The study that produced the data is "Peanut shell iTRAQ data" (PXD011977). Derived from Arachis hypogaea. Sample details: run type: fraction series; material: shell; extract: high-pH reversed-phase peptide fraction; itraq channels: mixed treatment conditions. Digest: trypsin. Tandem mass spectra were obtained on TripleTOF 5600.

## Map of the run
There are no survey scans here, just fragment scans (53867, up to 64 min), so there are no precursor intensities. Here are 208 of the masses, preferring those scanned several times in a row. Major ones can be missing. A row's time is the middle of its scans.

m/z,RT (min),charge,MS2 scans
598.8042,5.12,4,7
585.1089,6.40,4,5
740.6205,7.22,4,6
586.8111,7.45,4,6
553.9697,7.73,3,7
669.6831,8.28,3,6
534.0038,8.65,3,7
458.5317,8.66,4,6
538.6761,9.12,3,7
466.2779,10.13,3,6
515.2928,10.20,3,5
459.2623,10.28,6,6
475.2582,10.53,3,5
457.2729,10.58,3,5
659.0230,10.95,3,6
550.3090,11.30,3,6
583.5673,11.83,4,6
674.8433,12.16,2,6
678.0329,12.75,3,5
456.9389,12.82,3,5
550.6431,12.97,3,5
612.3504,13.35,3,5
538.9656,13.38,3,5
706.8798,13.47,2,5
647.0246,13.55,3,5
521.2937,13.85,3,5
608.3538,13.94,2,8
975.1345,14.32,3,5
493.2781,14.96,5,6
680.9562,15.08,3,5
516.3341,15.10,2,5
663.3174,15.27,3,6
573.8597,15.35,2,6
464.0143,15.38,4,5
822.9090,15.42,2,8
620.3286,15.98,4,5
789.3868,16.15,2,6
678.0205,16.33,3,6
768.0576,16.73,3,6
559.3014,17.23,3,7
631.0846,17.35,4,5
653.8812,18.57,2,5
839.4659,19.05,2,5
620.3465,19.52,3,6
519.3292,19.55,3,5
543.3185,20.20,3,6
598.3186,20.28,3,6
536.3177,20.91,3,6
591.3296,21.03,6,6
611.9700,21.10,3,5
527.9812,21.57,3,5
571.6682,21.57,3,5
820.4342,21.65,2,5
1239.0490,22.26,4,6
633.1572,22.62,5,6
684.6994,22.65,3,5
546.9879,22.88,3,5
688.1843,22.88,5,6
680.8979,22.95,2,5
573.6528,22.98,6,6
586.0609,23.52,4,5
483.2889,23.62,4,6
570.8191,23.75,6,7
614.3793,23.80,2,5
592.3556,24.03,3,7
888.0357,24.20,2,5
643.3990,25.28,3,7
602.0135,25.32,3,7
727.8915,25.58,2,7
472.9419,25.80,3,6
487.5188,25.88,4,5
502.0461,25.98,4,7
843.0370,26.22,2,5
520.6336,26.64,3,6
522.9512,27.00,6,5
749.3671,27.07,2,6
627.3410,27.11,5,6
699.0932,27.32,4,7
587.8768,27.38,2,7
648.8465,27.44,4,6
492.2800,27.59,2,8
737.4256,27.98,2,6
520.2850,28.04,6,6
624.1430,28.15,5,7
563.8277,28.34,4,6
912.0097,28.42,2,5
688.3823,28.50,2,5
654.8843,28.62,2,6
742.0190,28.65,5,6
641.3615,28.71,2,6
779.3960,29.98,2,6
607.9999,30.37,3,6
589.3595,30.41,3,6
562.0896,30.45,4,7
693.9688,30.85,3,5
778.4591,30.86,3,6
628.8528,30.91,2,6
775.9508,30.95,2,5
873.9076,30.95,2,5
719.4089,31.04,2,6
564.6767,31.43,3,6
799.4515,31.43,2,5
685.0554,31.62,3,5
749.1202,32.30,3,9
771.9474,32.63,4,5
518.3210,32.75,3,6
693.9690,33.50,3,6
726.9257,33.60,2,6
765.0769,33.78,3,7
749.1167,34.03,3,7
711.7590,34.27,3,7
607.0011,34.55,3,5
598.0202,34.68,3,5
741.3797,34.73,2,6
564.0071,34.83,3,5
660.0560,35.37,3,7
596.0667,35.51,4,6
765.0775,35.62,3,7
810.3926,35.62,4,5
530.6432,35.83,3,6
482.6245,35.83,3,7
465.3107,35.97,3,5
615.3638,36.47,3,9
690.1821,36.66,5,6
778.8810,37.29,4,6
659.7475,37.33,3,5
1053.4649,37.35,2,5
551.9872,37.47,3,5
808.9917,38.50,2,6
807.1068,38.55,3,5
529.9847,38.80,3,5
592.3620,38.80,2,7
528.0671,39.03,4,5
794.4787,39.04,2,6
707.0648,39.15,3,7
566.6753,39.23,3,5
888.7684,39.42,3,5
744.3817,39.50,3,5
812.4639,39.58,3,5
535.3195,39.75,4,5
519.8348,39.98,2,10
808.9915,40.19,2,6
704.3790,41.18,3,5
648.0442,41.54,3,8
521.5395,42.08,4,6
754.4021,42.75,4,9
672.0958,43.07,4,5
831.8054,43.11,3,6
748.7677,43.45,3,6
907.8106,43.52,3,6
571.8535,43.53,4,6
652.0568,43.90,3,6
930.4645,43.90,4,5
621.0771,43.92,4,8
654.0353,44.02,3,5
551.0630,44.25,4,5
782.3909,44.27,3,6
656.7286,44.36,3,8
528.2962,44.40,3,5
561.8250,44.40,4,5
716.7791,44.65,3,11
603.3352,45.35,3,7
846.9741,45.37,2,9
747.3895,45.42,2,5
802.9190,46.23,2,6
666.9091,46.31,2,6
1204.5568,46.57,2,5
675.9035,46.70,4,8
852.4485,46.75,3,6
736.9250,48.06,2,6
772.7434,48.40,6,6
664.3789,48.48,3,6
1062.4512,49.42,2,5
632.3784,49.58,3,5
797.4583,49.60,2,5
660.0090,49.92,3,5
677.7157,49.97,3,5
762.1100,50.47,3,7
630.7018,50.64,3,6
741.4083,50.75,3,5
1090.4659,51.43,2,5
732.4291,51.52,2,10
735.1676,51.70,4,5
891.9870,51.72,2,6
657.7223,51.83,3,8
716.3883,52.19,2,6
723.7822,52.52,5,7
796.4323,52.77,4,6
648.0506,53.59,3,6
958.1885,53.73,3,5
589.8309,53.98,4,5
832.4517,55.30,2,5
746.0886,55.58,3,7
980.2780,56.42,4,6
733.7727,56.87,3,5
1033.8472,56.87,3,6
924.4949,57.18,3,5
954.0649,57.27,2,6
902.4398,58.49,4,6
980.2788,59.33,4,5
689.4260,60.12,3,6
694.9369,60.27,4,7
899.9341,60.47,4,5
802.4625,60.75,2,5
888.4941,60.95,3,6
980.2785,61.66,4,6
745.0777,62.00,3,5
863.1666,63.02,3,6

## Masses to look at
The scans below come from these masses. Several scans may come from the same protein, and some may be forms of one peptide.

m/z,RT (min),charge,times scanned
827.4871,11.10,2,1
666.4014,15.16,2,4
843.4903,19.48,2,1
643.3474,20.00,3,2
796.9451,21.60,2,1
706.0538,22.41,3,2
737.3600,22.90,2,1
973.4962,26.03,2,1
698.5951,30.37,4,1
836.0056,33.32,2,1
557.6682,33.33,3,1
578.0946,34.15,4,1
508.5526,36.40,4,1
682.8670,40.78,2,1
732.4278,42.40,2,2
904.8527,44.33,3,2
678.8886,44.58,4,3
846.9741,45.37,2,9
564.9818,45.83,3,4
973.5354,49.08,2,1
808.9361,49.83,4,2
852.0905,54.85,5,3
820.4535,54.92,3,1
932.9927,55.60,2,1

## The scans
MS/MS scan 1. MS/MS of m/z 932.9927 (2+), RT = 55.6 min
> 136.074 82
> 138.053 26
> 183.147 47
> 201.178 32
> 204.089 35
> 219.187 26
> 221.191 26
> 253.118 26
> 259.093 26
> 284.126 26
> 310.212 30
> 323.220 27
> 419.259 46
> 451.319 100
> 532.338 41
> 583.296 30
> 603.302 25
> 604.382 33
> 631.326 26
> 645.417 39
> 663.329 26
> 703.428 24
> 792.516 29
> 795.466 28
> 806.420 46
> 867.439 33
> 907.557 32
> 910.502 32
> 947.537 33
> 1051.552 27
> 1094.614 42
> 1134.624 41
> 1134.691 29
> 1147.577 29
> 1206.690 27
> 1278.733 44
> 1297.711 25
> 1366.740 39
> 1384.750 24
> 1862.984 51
Possible sequences:
* (itraq8)-NLLFNLDYSVEYA (confidence 90%)
Peak labels: Imm-Y = 136.07; y2 = 253.12; b1 = 419.26; b2 = 532.34; b3 = 645.42; b7 = 1134.62; b8 = 1297.71; b9-H2O = 1366.74; b9 = 1384.75

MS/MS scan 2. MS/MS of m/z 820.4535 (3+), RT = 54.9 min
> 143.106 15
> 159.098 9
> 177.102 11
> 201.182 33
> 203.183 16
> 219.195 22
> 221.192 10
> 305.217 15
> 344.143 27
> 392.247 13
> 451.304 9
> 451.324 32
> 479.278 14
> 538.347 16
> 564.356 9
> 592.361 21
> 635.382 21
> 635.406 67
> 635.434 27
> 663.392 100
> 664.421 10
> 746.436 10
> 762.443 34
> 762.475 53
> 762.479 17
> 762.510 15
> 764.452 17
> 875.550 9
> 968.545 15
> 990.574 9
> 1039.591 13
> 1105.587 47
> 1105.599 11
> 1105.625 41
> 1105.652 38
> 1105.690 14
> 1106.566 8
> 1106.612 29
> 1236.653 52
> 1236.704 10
Possible sequences:
* (itraq8)-SSLAVLDDMIAAGFEPSK(itraq8) (confidence 99%)
Peak labels: b1 = 392.25; y1 = 451.32; b2 = 479.28; y2 = 538.35; a3 = 564.36; b3 = 592.36; y3 = 635.41; b4 = 663.39; y4-H2O = 746.44; b5 = 762.48; y4 = 764.45; b6 = 875.55; y6 = 968.55; b7 = 990.57; y7 = 1039.59; b8 = 1105.60; b9 = 1236.65

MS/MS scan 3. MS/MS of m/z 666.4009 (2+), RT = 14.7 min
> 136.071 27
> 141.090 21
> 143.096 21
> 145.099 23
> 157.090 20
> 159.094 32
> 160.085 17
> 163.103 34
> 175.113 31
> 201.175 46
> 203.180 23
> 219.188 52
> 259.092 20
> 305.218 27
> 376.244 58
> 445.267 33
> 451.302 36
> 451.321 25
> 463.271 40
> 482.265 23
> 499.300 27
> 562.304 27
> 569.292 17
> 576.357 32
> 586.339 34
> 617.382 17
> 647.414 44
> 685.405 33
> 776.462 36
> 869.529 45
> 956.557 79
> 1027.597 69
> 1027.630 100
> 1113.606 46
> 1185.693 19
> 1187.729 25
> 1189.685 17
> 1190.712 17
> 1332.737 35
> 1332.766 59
Possible sequences:
* (itraq8)-ASIAVSPLNR (confidence 99%)
Peak labels: b1 = 376.24; b2-H2O = 445.27; y4-NH3 = 482.27; y4 = 499.30; b3 = 576.36; y5 = 586.34; b4 = 647.41; y6 = 685.41; y8 = 869.53; y9 = 956.56

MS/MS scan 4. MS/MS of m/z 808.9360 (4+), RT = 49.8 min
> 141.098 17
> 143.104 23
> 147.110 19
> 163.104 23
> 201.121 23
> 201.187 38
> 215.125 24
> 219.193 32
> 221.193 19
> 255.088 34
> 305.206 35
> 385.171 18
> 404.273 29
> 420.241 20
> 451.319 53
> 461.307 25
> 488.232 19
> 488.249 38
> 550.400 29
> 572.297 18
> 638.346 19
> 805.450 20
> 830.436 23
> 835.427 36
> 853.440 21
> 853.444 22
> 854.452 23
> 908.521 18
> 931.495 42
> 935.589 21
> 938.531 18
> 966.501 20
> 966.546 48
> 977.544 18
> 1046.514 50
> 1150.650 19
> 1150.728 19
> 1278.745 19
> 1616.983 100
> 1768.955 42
Possible sequences: unassigned

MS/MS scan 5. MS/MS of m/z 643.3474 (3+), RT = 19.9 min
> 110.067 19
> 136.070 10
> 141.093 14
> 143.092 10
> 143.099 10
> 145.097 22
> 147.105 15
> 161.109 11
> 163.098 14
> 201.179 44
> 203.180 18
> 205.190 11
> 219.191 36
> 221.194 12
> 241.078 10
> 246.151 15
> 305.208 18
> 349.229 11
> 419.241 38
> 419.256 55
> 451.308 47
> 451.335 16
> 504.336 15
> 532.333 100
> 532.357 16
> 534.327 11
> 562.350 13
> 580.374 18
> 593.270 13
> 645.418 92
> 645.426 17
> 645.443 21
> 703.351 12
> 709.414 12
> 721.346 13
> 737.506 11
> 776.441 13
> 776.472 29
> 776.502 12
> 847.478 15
Possible sequences:
* (itraq8)-NILMAAGDEEEK(itraq8) (confidence 90%)
Peak labels: b1 = 419.26; a2 = 504.34; b2 = 532.33; y2-H2O = 562.35; b3 = 645.43; y3 = 709.41; b4 = 776.47

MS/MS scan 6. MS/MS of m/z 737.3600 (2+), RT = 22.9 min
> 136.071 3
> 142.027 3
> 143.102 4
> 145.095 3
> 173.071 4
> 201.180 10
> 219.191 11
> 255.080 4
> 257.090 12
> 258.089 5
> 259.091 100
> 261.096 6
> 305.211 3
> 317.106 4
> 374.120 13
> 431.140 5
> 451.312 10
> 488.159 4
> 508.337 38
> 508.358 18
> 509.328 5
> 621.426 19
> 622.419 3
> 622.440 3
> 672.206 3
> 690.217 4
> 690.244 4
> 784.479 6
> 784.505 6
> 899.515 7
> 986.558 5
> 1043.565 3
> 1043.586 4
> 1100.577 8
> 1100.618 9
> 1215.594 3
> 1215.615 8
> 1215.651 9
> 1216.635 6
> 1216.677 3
Possible sequences: no confident match

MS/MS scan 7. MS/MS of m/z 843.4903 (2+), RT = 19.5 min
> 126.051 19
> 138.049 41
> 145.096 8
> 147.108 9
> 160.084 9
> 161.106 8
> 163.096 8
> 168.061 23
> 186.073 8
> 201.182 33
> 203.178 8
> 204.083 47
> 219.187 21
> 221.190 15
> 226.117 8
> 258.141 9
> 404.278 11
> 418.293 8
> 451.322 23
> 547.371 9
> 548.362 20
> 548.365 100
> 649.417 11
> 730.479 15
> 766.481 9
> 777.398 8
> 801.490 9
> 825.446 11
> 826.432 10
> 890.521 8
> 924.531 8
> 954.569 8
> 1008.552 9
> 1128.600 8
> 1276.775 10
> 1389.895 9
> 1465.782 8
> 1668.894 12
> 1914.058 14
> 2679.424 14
Possible sequences: not identified

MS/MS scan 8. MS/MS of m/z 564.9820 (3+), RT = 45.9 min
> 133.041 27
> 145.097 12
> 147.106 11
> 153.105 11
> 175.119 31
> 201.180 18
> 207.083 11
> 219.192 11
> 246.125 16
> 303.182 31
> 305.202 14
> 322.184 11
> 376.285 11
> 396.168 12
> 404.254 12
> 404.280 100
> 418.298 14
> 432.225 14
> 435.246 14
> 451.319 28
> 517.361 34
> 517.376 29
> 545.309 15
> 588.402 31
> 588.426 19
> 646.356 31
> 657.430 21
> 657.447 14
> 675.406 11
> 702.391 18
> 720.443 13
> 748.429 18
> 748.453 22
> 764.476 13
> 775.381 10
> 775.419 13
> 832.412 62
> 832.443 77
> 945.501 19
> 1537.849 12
Possible sequences:
* (itraq8)-VIAC(cam)IGETLEQR (confidence 99%)
Peak labels: Imm-C(cam) = 133.04; y1 = 175.12; y2 = 303.18; a1 = 376.29; b1 = 404.28; y3 = 432.23; b2 = 517.36; y4 = 545.31; b3 = 588.40; y5 = 646.36; a4 = 720.44; b4 = 748.43; y6 = 775.38; y7 = 832.41; y8 = 945.50

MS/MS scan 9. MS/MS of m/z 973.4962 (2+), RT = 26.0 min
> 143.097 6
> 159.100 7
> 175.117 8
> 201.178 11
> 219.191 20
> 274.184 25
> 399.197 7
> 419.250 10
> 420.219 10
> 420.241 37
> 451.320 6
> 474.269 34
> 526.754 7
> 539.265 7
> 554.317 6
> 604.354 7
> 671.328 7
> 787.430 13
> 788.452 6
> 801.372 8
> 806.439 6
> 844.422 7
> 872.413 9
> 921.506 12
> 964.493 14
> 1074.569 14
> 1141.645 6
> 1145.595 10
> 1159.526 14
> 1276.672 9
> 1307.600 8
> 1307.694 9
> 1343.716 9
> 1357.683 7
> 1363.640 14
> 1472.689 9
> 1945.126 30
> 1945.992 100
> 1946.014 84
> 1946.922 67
Possible sequences:
* (itraq8)-DYSMATADVVDAEVR (confidence 99%)
Peak labels: y1 = 175.12; y2 = 274.18; b1 = 420.24; y4 = 474.27; y6-NH3 = 671.33; y7 = 787.43; b4 = 801.37; a5 = 844.42; b5 = 872.41; y11 = 1145.60; b8 = 1159.53; b10 = 1357.68; y13 = 1363.64; b11 = 1472.69

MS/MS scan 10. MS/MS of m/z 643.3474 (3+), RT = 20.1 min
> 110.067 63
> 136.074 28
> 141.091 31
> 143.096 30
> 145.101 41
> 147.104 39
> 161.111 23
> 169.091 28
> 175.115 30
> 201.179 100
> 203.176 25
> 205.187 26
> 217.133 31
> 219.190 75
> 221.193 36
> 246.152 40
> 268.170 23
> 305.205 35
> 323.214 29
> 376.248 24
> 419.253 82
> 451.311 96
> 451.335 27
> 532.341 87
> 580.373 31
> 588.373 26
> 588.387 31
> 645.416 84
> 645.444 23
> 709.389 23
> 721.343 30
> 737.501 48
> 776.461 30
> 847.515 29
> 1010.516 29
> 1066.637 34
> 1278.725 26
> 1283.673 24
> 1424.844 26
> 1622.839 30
The same precursor as scan 5 and at about the same time. The peaks in common include scan 5's b1, b2, b3 and b4.
Possible sequences:
* (itraq8)-NILMAAGDEEEK(itraq8) (confidence 99%)
Peak labels: b1 = 419.25; y1 = 451.31; b2 = 532.34; b3 = 645.42; y3 = 709.39; b4 = 776.46; b5 = 847.52

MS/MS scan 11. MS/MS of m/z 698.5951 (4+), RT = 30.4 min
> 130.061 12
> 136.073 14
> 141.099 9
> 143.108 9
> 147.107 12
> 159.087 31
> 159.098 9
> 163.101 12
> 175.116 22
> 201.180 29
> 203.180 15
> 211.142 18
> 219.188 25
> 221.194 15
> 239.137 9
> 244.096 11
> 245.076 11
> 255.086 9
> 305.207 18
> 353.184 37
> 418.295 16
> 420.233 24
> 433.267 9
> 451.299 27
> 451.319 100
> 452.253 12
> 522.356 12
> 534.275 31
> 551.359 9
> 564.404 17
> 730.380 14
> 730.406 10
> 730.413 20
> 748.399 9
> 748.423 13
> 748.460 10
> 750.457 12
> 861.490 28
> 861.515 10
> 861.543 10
Possible sequences:
* (itraq8)-DNLTLWTSDM(ox)QDDGADEIK(itraq8) (confidence 85%)
Peak labels: b1 = 420.23; y1 = 451.32; b2 = 534.28; y2 = 564.40; b4-H2O = 730.41; b4 = 748.42; b5 = 861.49

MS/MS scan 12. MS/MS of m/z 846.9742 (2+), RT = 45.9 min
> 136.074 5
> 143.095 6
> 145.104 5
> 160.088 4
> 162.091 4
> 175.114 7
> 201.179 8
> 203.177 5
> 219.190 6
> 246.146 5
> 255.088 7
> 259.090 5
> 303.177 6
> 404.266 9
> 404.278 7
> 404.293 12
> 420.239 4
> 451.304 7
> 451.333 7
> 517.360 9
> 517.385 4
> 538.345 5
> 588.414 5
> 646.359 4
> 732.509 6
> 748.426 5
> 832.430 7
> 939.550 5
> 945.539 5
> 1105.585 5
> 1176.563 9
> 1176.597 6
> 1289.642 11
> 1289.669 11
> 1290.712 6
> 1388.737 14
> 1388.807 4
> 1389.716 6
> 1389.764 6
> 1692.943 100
Same neutral mass as scan 8, in a different charge state and at about the same time. Recurring here: that scan's b1, b2, b3, b4, y2, y5 and y7.
Possible sequences:
* (itraq8)-VIAC(cam)IGETLEQR (confidence 99%)
Peak labels: y2 = 303.18; b1 = 404.28; b2 = 517.36; b3 = 588.41; y5 = 646.36; b4 = 748.43; y7 = 832.43; y10 = 1176.56; y11 = 1289.64

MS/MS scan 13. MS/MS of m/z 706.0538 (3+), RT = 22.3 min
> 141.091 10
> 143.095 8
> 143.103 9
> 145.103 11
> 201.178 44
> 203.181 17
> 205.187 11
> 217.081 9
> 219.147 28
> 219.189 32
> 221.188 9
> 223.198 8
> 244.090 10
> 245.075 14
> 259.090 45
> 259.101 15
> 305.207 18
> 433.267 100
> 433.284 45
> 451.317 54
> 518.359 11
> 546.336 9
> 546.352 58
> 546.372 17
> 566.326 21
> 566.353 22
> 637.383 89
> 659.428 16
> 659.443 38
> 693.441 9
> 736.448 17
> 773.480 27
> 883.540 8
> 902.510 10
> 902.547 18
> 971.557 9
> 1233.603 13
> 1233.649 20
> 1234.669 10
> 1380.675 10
Possible sequences:
* (itraq8)-QLLNESN(deam)EFVADK(itraq8) (confidence 90%)
* (itraq8)-QLLNESNEFVADK(itraq8) with an M+1 precursor (confidence 5%)
Either deamidation, or the instrument picked a heavier isotope.
Peak labels (top candidate): int. ES = 217.08; int. NE = 244.09; int. N(deam)E = 245.08; b1 = 433.27; y1 = 451.32; a2 = 518.36; b2 = 546.35; y2 = 566.35; y3 = 637.38; b3 = 659.44; y4 = 736.45; b4 = 773.48; b5 = 902.51; b6-H2O = 971.56; b8 = 1233.65; b9 = 1380.68

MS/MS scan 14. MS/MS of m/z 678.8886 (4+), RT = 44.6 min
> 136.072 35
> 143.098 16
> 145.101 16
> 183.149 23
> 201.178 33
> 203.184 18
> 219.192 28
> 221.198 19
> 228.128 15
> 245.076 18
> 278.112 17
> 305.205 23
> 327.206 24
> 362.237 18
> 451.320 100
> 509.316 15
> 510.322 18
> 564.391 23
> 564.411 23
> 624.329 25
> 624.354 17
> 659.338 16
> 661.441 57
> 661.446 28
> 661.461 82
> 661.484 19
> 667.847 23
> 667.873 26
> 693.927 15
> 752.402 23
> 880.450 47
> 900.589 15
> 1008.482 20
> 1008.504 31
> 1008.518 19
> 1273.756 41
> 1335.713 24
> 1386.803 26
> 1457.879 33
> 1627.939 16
Possible sequences:
* (itraq8)-GFDQQQVNLVINYDLPIK(itraq8) (confidence 90%)
Peak labels: int. VNL = 327.21; b1 = 362.24; y1 = 451.32; y2 = 564.41; b3 = 624.33; y3 = 661.46; b4 = 752.40; b5 = 880.45; b6 = 1008.50

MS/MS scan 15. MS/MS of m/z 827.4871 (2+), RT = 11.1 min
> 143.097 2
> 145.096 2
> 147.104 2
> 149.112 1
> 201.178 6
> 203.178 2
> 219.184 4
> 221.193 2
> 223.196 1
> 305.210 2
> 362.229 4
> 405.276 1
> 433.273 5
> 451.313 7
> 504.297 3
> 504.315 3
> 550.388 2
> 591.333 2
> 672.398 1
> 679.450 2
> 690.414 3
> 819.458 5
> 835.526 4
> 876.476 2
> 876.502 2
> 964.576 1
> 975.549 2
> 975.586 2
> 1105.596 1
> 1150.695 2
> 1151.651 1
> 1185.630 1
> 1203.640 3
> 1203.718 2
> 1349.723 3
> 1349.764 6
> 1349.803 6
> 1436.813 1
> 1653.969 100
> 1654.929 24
Possible sequences:
* (itraq8)-GAASVEGVEVK(itraq8) (confidence 99%)
Peak labels: b1 = 362.23; a2 = 405.28; b2 = 433.27; y1 = 451.31; b3 = 504.32; y2 = 550.39; b4 = 591.33; b5-H2O = 672.40; b5 = 690.41; b6 = 819.46; y5 = 835.53; b7 = 876.48; y6 = 964.58; b8 = 975.55; b10-H2O = 1185.63; b10 = 1203.64; precursor = 1653.97

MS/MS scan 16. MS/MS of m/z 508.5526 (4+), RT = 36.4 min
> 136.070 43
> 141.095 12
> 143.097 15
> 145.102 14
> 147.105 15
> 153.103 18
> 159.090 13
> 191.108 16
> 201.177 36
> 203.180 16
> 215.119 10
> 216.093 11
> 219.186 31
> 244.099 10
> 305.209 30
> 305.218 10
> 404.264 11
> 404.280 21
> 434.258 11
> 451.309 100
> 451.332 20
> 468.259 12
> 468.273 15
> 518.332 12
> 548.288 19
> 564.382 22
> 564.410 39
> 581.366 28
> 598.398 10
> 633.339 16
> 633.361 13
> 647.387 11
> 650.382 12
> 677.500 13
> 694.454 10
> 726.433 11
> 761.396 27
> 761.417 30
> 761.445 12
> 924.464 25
Possible sequences:
* (itraq8)-YLLVGNEVISSTK(itraq8) (confidence 90%)
Peak labels: b1 = 468.27; b2 = 581.37; b3 = 694.45; y4 = 726.43

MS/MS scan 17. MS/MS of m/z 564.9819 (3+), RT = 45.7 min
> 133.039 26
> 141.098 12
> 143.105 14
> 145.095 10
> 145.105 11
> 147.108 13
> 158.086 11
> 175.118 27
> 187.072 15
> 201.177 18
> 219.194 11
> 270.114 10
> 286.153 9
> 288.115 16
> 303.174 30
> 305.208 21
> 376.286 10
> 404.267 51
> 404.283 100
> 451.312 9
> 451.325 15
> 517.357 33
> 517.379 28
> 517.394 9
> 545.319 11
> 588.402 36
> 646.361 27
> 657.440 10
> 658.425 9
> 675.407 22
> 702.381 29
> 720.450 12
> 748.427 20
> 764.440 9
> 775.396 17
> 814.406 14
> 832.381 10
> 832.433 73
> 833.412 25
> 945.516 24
Same precursor as scan 8 and at about the same time. Recurring here: scan 8's b2, b3, b4, y1, y2, y5, y6 and y8.
Possible sequences:
* (itraq8)-VIAC(cam)IGETLEQR (confidence 99%)
Peak labels: y1 = 175.12; int. GE = 187.07; y2-NH3 = 286.15; y2 = 303.17; a1 = 376.29; b1 = 404.28; b2 = 517.36; b3 = 588.40; y5 = 646.36; b4 = 748.43; y6 = 775.40; y7-H2O = 814.41; y8 = 945.52

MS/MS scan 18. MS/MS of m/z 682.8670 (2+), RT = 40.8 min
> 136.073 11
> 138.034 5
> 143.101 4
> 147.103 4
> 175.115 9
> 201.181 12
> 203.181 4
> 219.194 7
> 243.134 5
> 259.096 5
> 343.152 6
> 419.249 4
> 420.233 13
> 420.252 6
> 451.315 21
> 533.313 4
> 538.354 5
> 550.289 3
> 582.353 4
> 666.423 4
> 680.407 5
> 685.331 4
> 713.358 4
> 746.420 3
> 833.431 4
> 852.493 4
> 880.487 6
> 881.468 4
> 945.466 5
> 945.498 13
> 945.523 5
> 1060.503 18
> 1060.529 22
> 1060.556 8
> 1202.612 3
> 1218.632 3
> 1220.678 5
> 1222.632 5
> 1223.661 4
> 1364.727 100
Possible sequences:
* (itraq8)-DLFAEFYR (confidence 90%)
Peak labels: Imm-Y = 136.07; b1 = 420.23; y5 = 685.33; b5 = 880.49; y7 = 945.50

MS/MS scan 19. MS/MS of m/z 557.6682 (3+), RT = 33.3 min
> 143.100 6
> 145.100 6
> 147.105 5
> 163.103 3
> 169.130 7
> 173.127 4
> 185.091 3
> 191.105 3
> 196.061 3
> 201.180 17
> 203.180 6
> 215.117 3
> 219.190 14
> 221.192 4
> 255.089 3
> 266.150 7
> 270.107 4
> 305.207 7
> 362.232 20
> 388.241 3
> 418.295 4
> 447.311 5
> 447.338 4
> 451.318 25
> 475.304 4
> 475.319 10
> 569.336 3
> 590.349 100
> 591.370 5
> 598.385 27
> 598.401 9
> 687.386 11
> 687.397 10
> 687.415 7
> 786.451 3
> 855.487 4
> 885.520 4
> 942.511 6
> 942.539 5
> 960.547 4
Possible sequences:
* (itraq8)-GLDPVSSIFK(itraq8) (confidence 99%)
Peak labels: b1 = 362.23; y1 = 451.32; b2 = 475.32; b3 = 590.35; y2 = 598.39; b4 = 687.40; b5 = 786.45; b6-H2O = 855.49; y5 = 885.52; b7-H2O = 942.51; b7 = 960.55

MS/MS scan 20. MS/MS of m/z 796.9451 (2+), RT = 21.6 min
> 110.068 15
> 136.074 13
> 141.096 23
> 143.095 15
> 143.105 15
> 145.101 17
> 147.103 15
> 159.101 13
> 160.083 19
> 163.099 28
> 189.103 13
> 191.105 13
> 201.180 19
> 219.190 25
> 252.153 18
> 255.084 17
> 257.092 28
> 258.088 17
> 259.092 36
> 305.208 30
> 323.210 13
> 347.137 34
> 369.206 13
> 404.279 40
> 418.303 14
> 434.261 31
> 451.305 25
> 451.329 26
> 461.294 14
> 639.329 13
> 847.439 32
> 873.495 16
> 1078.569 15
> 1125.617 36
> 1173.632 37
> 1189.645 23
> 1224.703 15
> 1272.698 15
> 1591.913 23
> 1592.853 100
Possible sequences: unassigned

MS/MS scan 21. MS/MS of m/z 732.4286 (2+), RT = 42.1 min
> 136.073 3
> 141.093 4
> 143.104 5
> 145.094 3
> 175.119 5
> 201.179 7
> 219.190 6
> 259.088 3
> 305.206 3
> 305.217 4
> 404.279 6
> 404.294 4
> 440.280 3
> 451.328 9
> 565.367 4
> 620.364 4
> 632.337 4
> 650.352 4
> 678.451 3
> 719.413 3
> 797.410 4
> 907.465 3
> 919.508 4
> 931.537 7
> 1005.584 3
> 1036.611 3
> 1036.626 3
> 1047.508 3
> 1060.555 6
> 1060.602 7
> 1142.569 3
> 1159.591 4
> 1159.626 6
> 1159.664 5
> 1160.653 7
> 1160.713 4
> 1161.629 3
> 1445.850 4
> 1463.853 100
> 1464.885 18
Possible sequences:
* (itraq8)-VESVLETLNR (confidence 90%)
Peak labels: y1 = 175.12; b1 = 404.28; b3 = 620.36; y5 = 632.34; b4 = 719.41; y8 = 931.54; y9 = 1060.56

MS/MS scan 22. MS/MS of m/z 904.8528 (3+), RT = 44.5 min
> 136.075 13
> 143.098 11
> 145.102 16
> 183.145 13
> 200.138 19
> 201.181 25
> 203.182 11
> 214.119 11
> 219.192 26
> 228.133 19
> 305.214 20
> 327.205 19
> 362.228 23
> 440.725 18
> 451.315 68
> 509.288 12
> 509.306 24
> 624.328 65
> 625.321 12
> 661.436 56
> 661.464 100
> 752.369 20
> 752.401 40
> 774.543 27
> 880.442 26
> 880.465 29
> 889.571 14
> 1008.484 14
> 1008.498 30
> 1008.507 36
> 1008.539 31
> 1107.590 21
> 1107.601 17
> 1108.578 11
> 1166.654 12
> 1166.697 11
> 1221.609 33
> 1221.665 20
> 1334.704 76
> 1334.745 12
Same neutral mass as scan 14, in a different charge state and at about the same time. The peaks in common include scan 14's b1, b3, b4, b5, b6, y1 and y3.
Possible sequences:
* (itraq8)-GFDQQQVNLVINYDLPIK(itraq8) (confidence 99%)
Peak labels: Imm-Y = 136.08; int. QV-CO = 200.14; int. VN = 214.12; int. QV = 228.13; whole tag = 305.21; int. VNL = 327.21; b1 = 362.23; y1 = 451.32; b2 = 509.31; b3 = 624.33; y3 = 661.46; b4 = 752.40; y4 = 774.54; b5 = 880.44; y5 = 889.57; b6 = 1008.51; b7 = 1107.59; y7 = 1166.65; b8 = 1221.61; b9 = 1334.70

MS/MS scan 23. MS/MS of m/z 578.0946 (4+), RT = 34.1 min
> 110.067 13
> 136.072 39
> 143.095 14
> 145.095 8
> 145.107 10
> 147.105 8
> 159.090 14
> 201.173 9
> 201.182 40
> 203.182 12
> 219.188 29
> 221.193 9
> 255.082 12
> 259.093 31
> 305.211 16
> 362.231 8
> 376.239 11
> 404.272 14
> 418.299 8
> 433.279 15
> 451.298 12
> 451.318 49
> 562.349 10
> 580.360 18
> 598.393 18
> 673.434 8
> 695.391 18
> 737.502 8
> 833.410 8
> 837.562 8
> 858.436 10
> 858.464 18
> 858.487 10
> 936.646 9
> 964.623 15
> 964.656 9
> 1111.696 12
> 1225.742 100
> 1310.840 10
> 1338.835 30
Possible sequences:
* (itraq8)-K(itraq8)GAVFNLIYDEK(itraq8) (confidence 99%)
Peak labels: whole tag = 305.21; y1 = 451.32; y2-H2O = 562.35; y2 = 580.36; y3 = 695.39; b1 = 737.50; a3 = 837.56; y4 = 858.46; a4 = 936.65; b4 = 964.66; b5 = 1111.70; b6 = 1225.74; a7 = 1310.84; b7 = 1338.84

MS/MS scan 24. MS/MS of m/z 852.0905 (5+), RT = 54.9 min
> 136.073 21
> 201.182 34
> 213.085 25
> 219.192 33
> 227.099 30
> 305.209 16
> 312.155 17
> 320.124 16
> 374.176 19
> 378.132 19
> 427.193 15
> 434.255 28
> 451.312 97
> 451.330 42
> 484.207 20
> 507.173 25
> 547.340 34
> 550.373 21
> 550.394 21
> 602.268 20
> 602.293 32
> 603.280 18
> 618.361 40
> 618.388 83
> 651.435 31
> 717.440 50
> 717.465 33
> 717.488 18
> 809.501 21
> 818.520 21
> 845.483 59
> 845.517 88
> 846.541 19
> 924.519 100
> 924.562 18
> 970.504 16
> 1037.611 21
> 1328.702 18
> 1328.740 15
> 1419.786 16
Possible sequences:
* (itraq8)-ELAVQPDVDGFLVGGASLK(itraq8)PEFIDIIN(deam)SATVK(itraq8) (confidence 90%)
Peak labels: int. PD = 213.09; int. PDV = 312.16; int. DGF = 320.12; b1 = 434.26; y1 = 451.31; int. PDVDG = 484.21; b2 = 547.34; y2 = 550.39; b3 = 618.39; y3 = 651.44; b4 = 717.44; y5 = 809.50; b5 = 845.52; y6 = 924.52; b6-H2O = 924.56; y7 = 1037.61; b10 = 1328.70

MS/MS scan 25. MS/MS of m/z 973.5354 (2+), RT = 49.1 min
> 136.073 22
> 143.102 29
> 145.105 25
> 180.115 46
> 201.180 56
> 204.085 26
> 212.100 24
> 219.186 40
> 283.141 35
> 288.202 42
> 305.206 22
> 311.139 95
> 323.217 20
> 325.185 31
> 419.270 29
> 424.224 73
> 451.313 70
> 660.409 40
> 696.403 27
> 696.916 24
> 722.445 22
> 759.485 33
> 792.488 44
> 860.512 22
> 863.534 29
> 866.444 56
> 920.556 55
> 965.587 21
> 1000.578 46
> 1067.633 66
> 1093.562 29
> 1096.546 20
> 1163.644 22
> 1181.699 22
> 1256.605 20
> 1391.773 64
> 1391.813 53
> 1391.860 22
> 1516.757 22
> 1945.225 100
Possible sequences:
* FYIMPNIFGAAGGGVK(itraq8) (confidence 99%)
Peak labels: Imm-Y = 136.07; a2 = 283.14; b2 = 311.14; int. PNI = 325.19; b3 = 424.22; y1 = 451.31; y12^2 = 696.40; y6 = 792.49; y7 = 863.53; y8 = 920.56; y9 = 1067.63; y12 = 1391.81

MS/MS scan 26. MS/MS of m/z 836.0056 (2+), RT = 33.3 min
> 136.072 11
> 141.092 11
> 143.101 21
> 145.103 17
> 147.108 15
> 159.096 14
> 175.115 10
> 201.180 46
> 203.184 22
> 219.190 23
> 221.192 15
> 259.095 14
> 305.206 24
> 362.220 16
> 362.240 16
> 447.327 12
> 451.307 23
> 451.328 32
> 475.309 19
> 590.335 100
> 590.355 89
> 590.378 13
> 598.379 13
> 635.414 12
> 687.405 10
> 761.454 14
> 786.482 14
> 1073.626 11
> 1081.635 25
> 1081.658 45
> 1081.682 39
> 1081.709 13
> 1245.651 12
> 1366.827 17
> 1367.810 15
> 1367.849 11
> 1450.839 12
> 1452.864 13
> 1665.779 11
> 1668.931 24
The same neutral mass as scan 19, at another charge and at about the same time. The peaks in common include that scan's b1, b2, b3, b4, y1 and y2.
Possible sequences:
* (itraq8)-GLDPVSSIFK(itraq8) (confidence 99%)
Peak labels: b1 = 362.24; a2 = 447.33; y1 = 451.33; b2 = 475.31; y8-NH3^2 = 590.34; b3 = 590.36; y2 = 598.38; b4 = 687.41; b5 = 786.48; b8 = 1073.63; y7 = 1081.66

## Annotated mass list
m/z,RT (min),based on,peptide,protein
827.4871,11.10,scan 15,(itraq8)-GAASVEGVEVK(itraq8),NAD(P)H dehydrogenase (quinone) (A0A444Y536)
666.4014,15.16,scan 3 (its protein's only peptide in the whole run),(itraq8)-ASIAVSPLNR,Ketoreductase domain-containing protein (A0A445CSZ8) (rests on one peptide)
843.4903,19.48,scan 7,not assigned,-
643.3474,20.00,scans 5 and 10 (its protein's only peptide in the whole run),(itraq8)-NILMAAGDEEEK(itraq8),glutathione transferase (A0A444Z614) (rests on one peptide)
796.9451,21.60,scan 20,not assigned,-
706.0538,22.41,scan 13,(itraq8)-QLLNESN(deam)EFVADK(itraq8),Triosephosphate isomerase (A0A445BVJ1)
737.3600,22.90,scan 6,not assigned,-
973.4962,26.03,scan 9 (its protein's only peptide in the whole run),(itraq8)-DYSMATADVVDAEVR,Uncharacterized protein (A0A444YG83) (rests on one peptide)
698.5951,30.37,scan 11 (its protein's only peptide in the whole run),(itraq8)-DNLTLWTSDM(ox)QDDGADEIK(itraq8),14-3-3 domain-containing protein (A0A445C9D4) (rests on one peptide)
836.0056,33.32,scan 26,(itraq8)-GLDPVSSIFK(itraq8),Cullin-1 (A0A445DIE9)
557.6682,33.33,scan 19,(itraq8)-GLDPVSSIFK(itraq8),Cullin-1 (A0A445DIE9)
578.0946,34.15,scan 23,(itraq8)-K(itraq8)GAVFNLIYDEK(itraq8),RNA helicase (A0A445E6Z9)
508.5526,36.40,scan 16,(itraq8)-YLLVGNEVISSTK(itraq8),"glucan endo-1,3-beta-D-glucosidase (A0A444ZPN3)"
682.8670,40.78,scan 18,(itraq8)-DLFAEFYR,Cullin-1 (A0A445DIE9)
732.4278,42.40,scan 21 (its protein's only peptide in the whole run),(itraq8)-VESVLETLNR,BRO1 domain-containing protein (A0A445EHW1) (rests on one peptide)
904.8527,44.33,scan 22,(itraq8)-GFDQQQVNLVINYDLPIK(itraq8),RNA helicase (A0A445E6Z9)
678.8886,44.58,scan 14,(itraq8)-GFDQQQVNLVINYDLPIK(itraq8),RNA helicase (A0A445E6Z9)
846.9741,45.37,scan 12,(itraq8)-VIAC(cam)IGETLEQR,Triosephosphate isomerase (A0A445BVJ1)
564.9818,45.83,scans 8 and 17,(itraq8)-VIAC(cam)IGETLEQR,Triosephosphate isomerase (A0A445BVJ1)
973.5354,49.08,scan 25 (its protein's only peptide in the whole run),FYIMPNIFGAAGGGVK(itraq8),Uncharacterized protein (A0A445D4G8) (rests on one peptide)
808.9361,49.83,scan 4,not assigned,-
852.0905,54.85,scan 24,(itraq8)-ELAVQPDVDGFLVGGASLK(itraq8)PEFIDIIN(deam)SATVK(itraq8),Triosephosphate isomerase (A0A445BVJ1)
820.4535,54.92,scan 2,(itraq8)-SSLAVLDDMIAAGFEPSK(itraq8),Pentacotripeptide-repeat region of PRORP domain-containing protein (A0A445D5P2)
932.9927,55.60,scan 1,(itraq8)-NLLFNLDYSVEYA,Pentacotripeptide-repeat region of PRORP domain-containing protein (A0A445D5P2)

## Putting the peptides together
- Scans 1 and 2: 2 peptides of Pentacotripeptide-repeat region of PRORP domain-containing protein (Ahy_A05g024234, A0A445D5P2). These scans cover residues 550-567 and 607-619 of its 619 residues.
- Scans 8, 12, 13, 17 and 24: 3 peptides of Triosephosphate isomerase (Ahy_A08g039181, A0A445BVJ1). These scans cover residues 101-113, 124-135 and 220-251 of its 253 residues.
- Scans 14, 22 and 23: 2 peptides of RNA helicase (Ahy_A02g005555, A0A445E6Z9). These scans cover residues 443-460 and 489-500 of its 538 residues.
- Scans 18, 19 and 26: 2 peptides of Cullin-1 (Ahy_A04g020744, A0A445DIE9). These scans cover residues 321-330 and 455-462 of its 766 residues.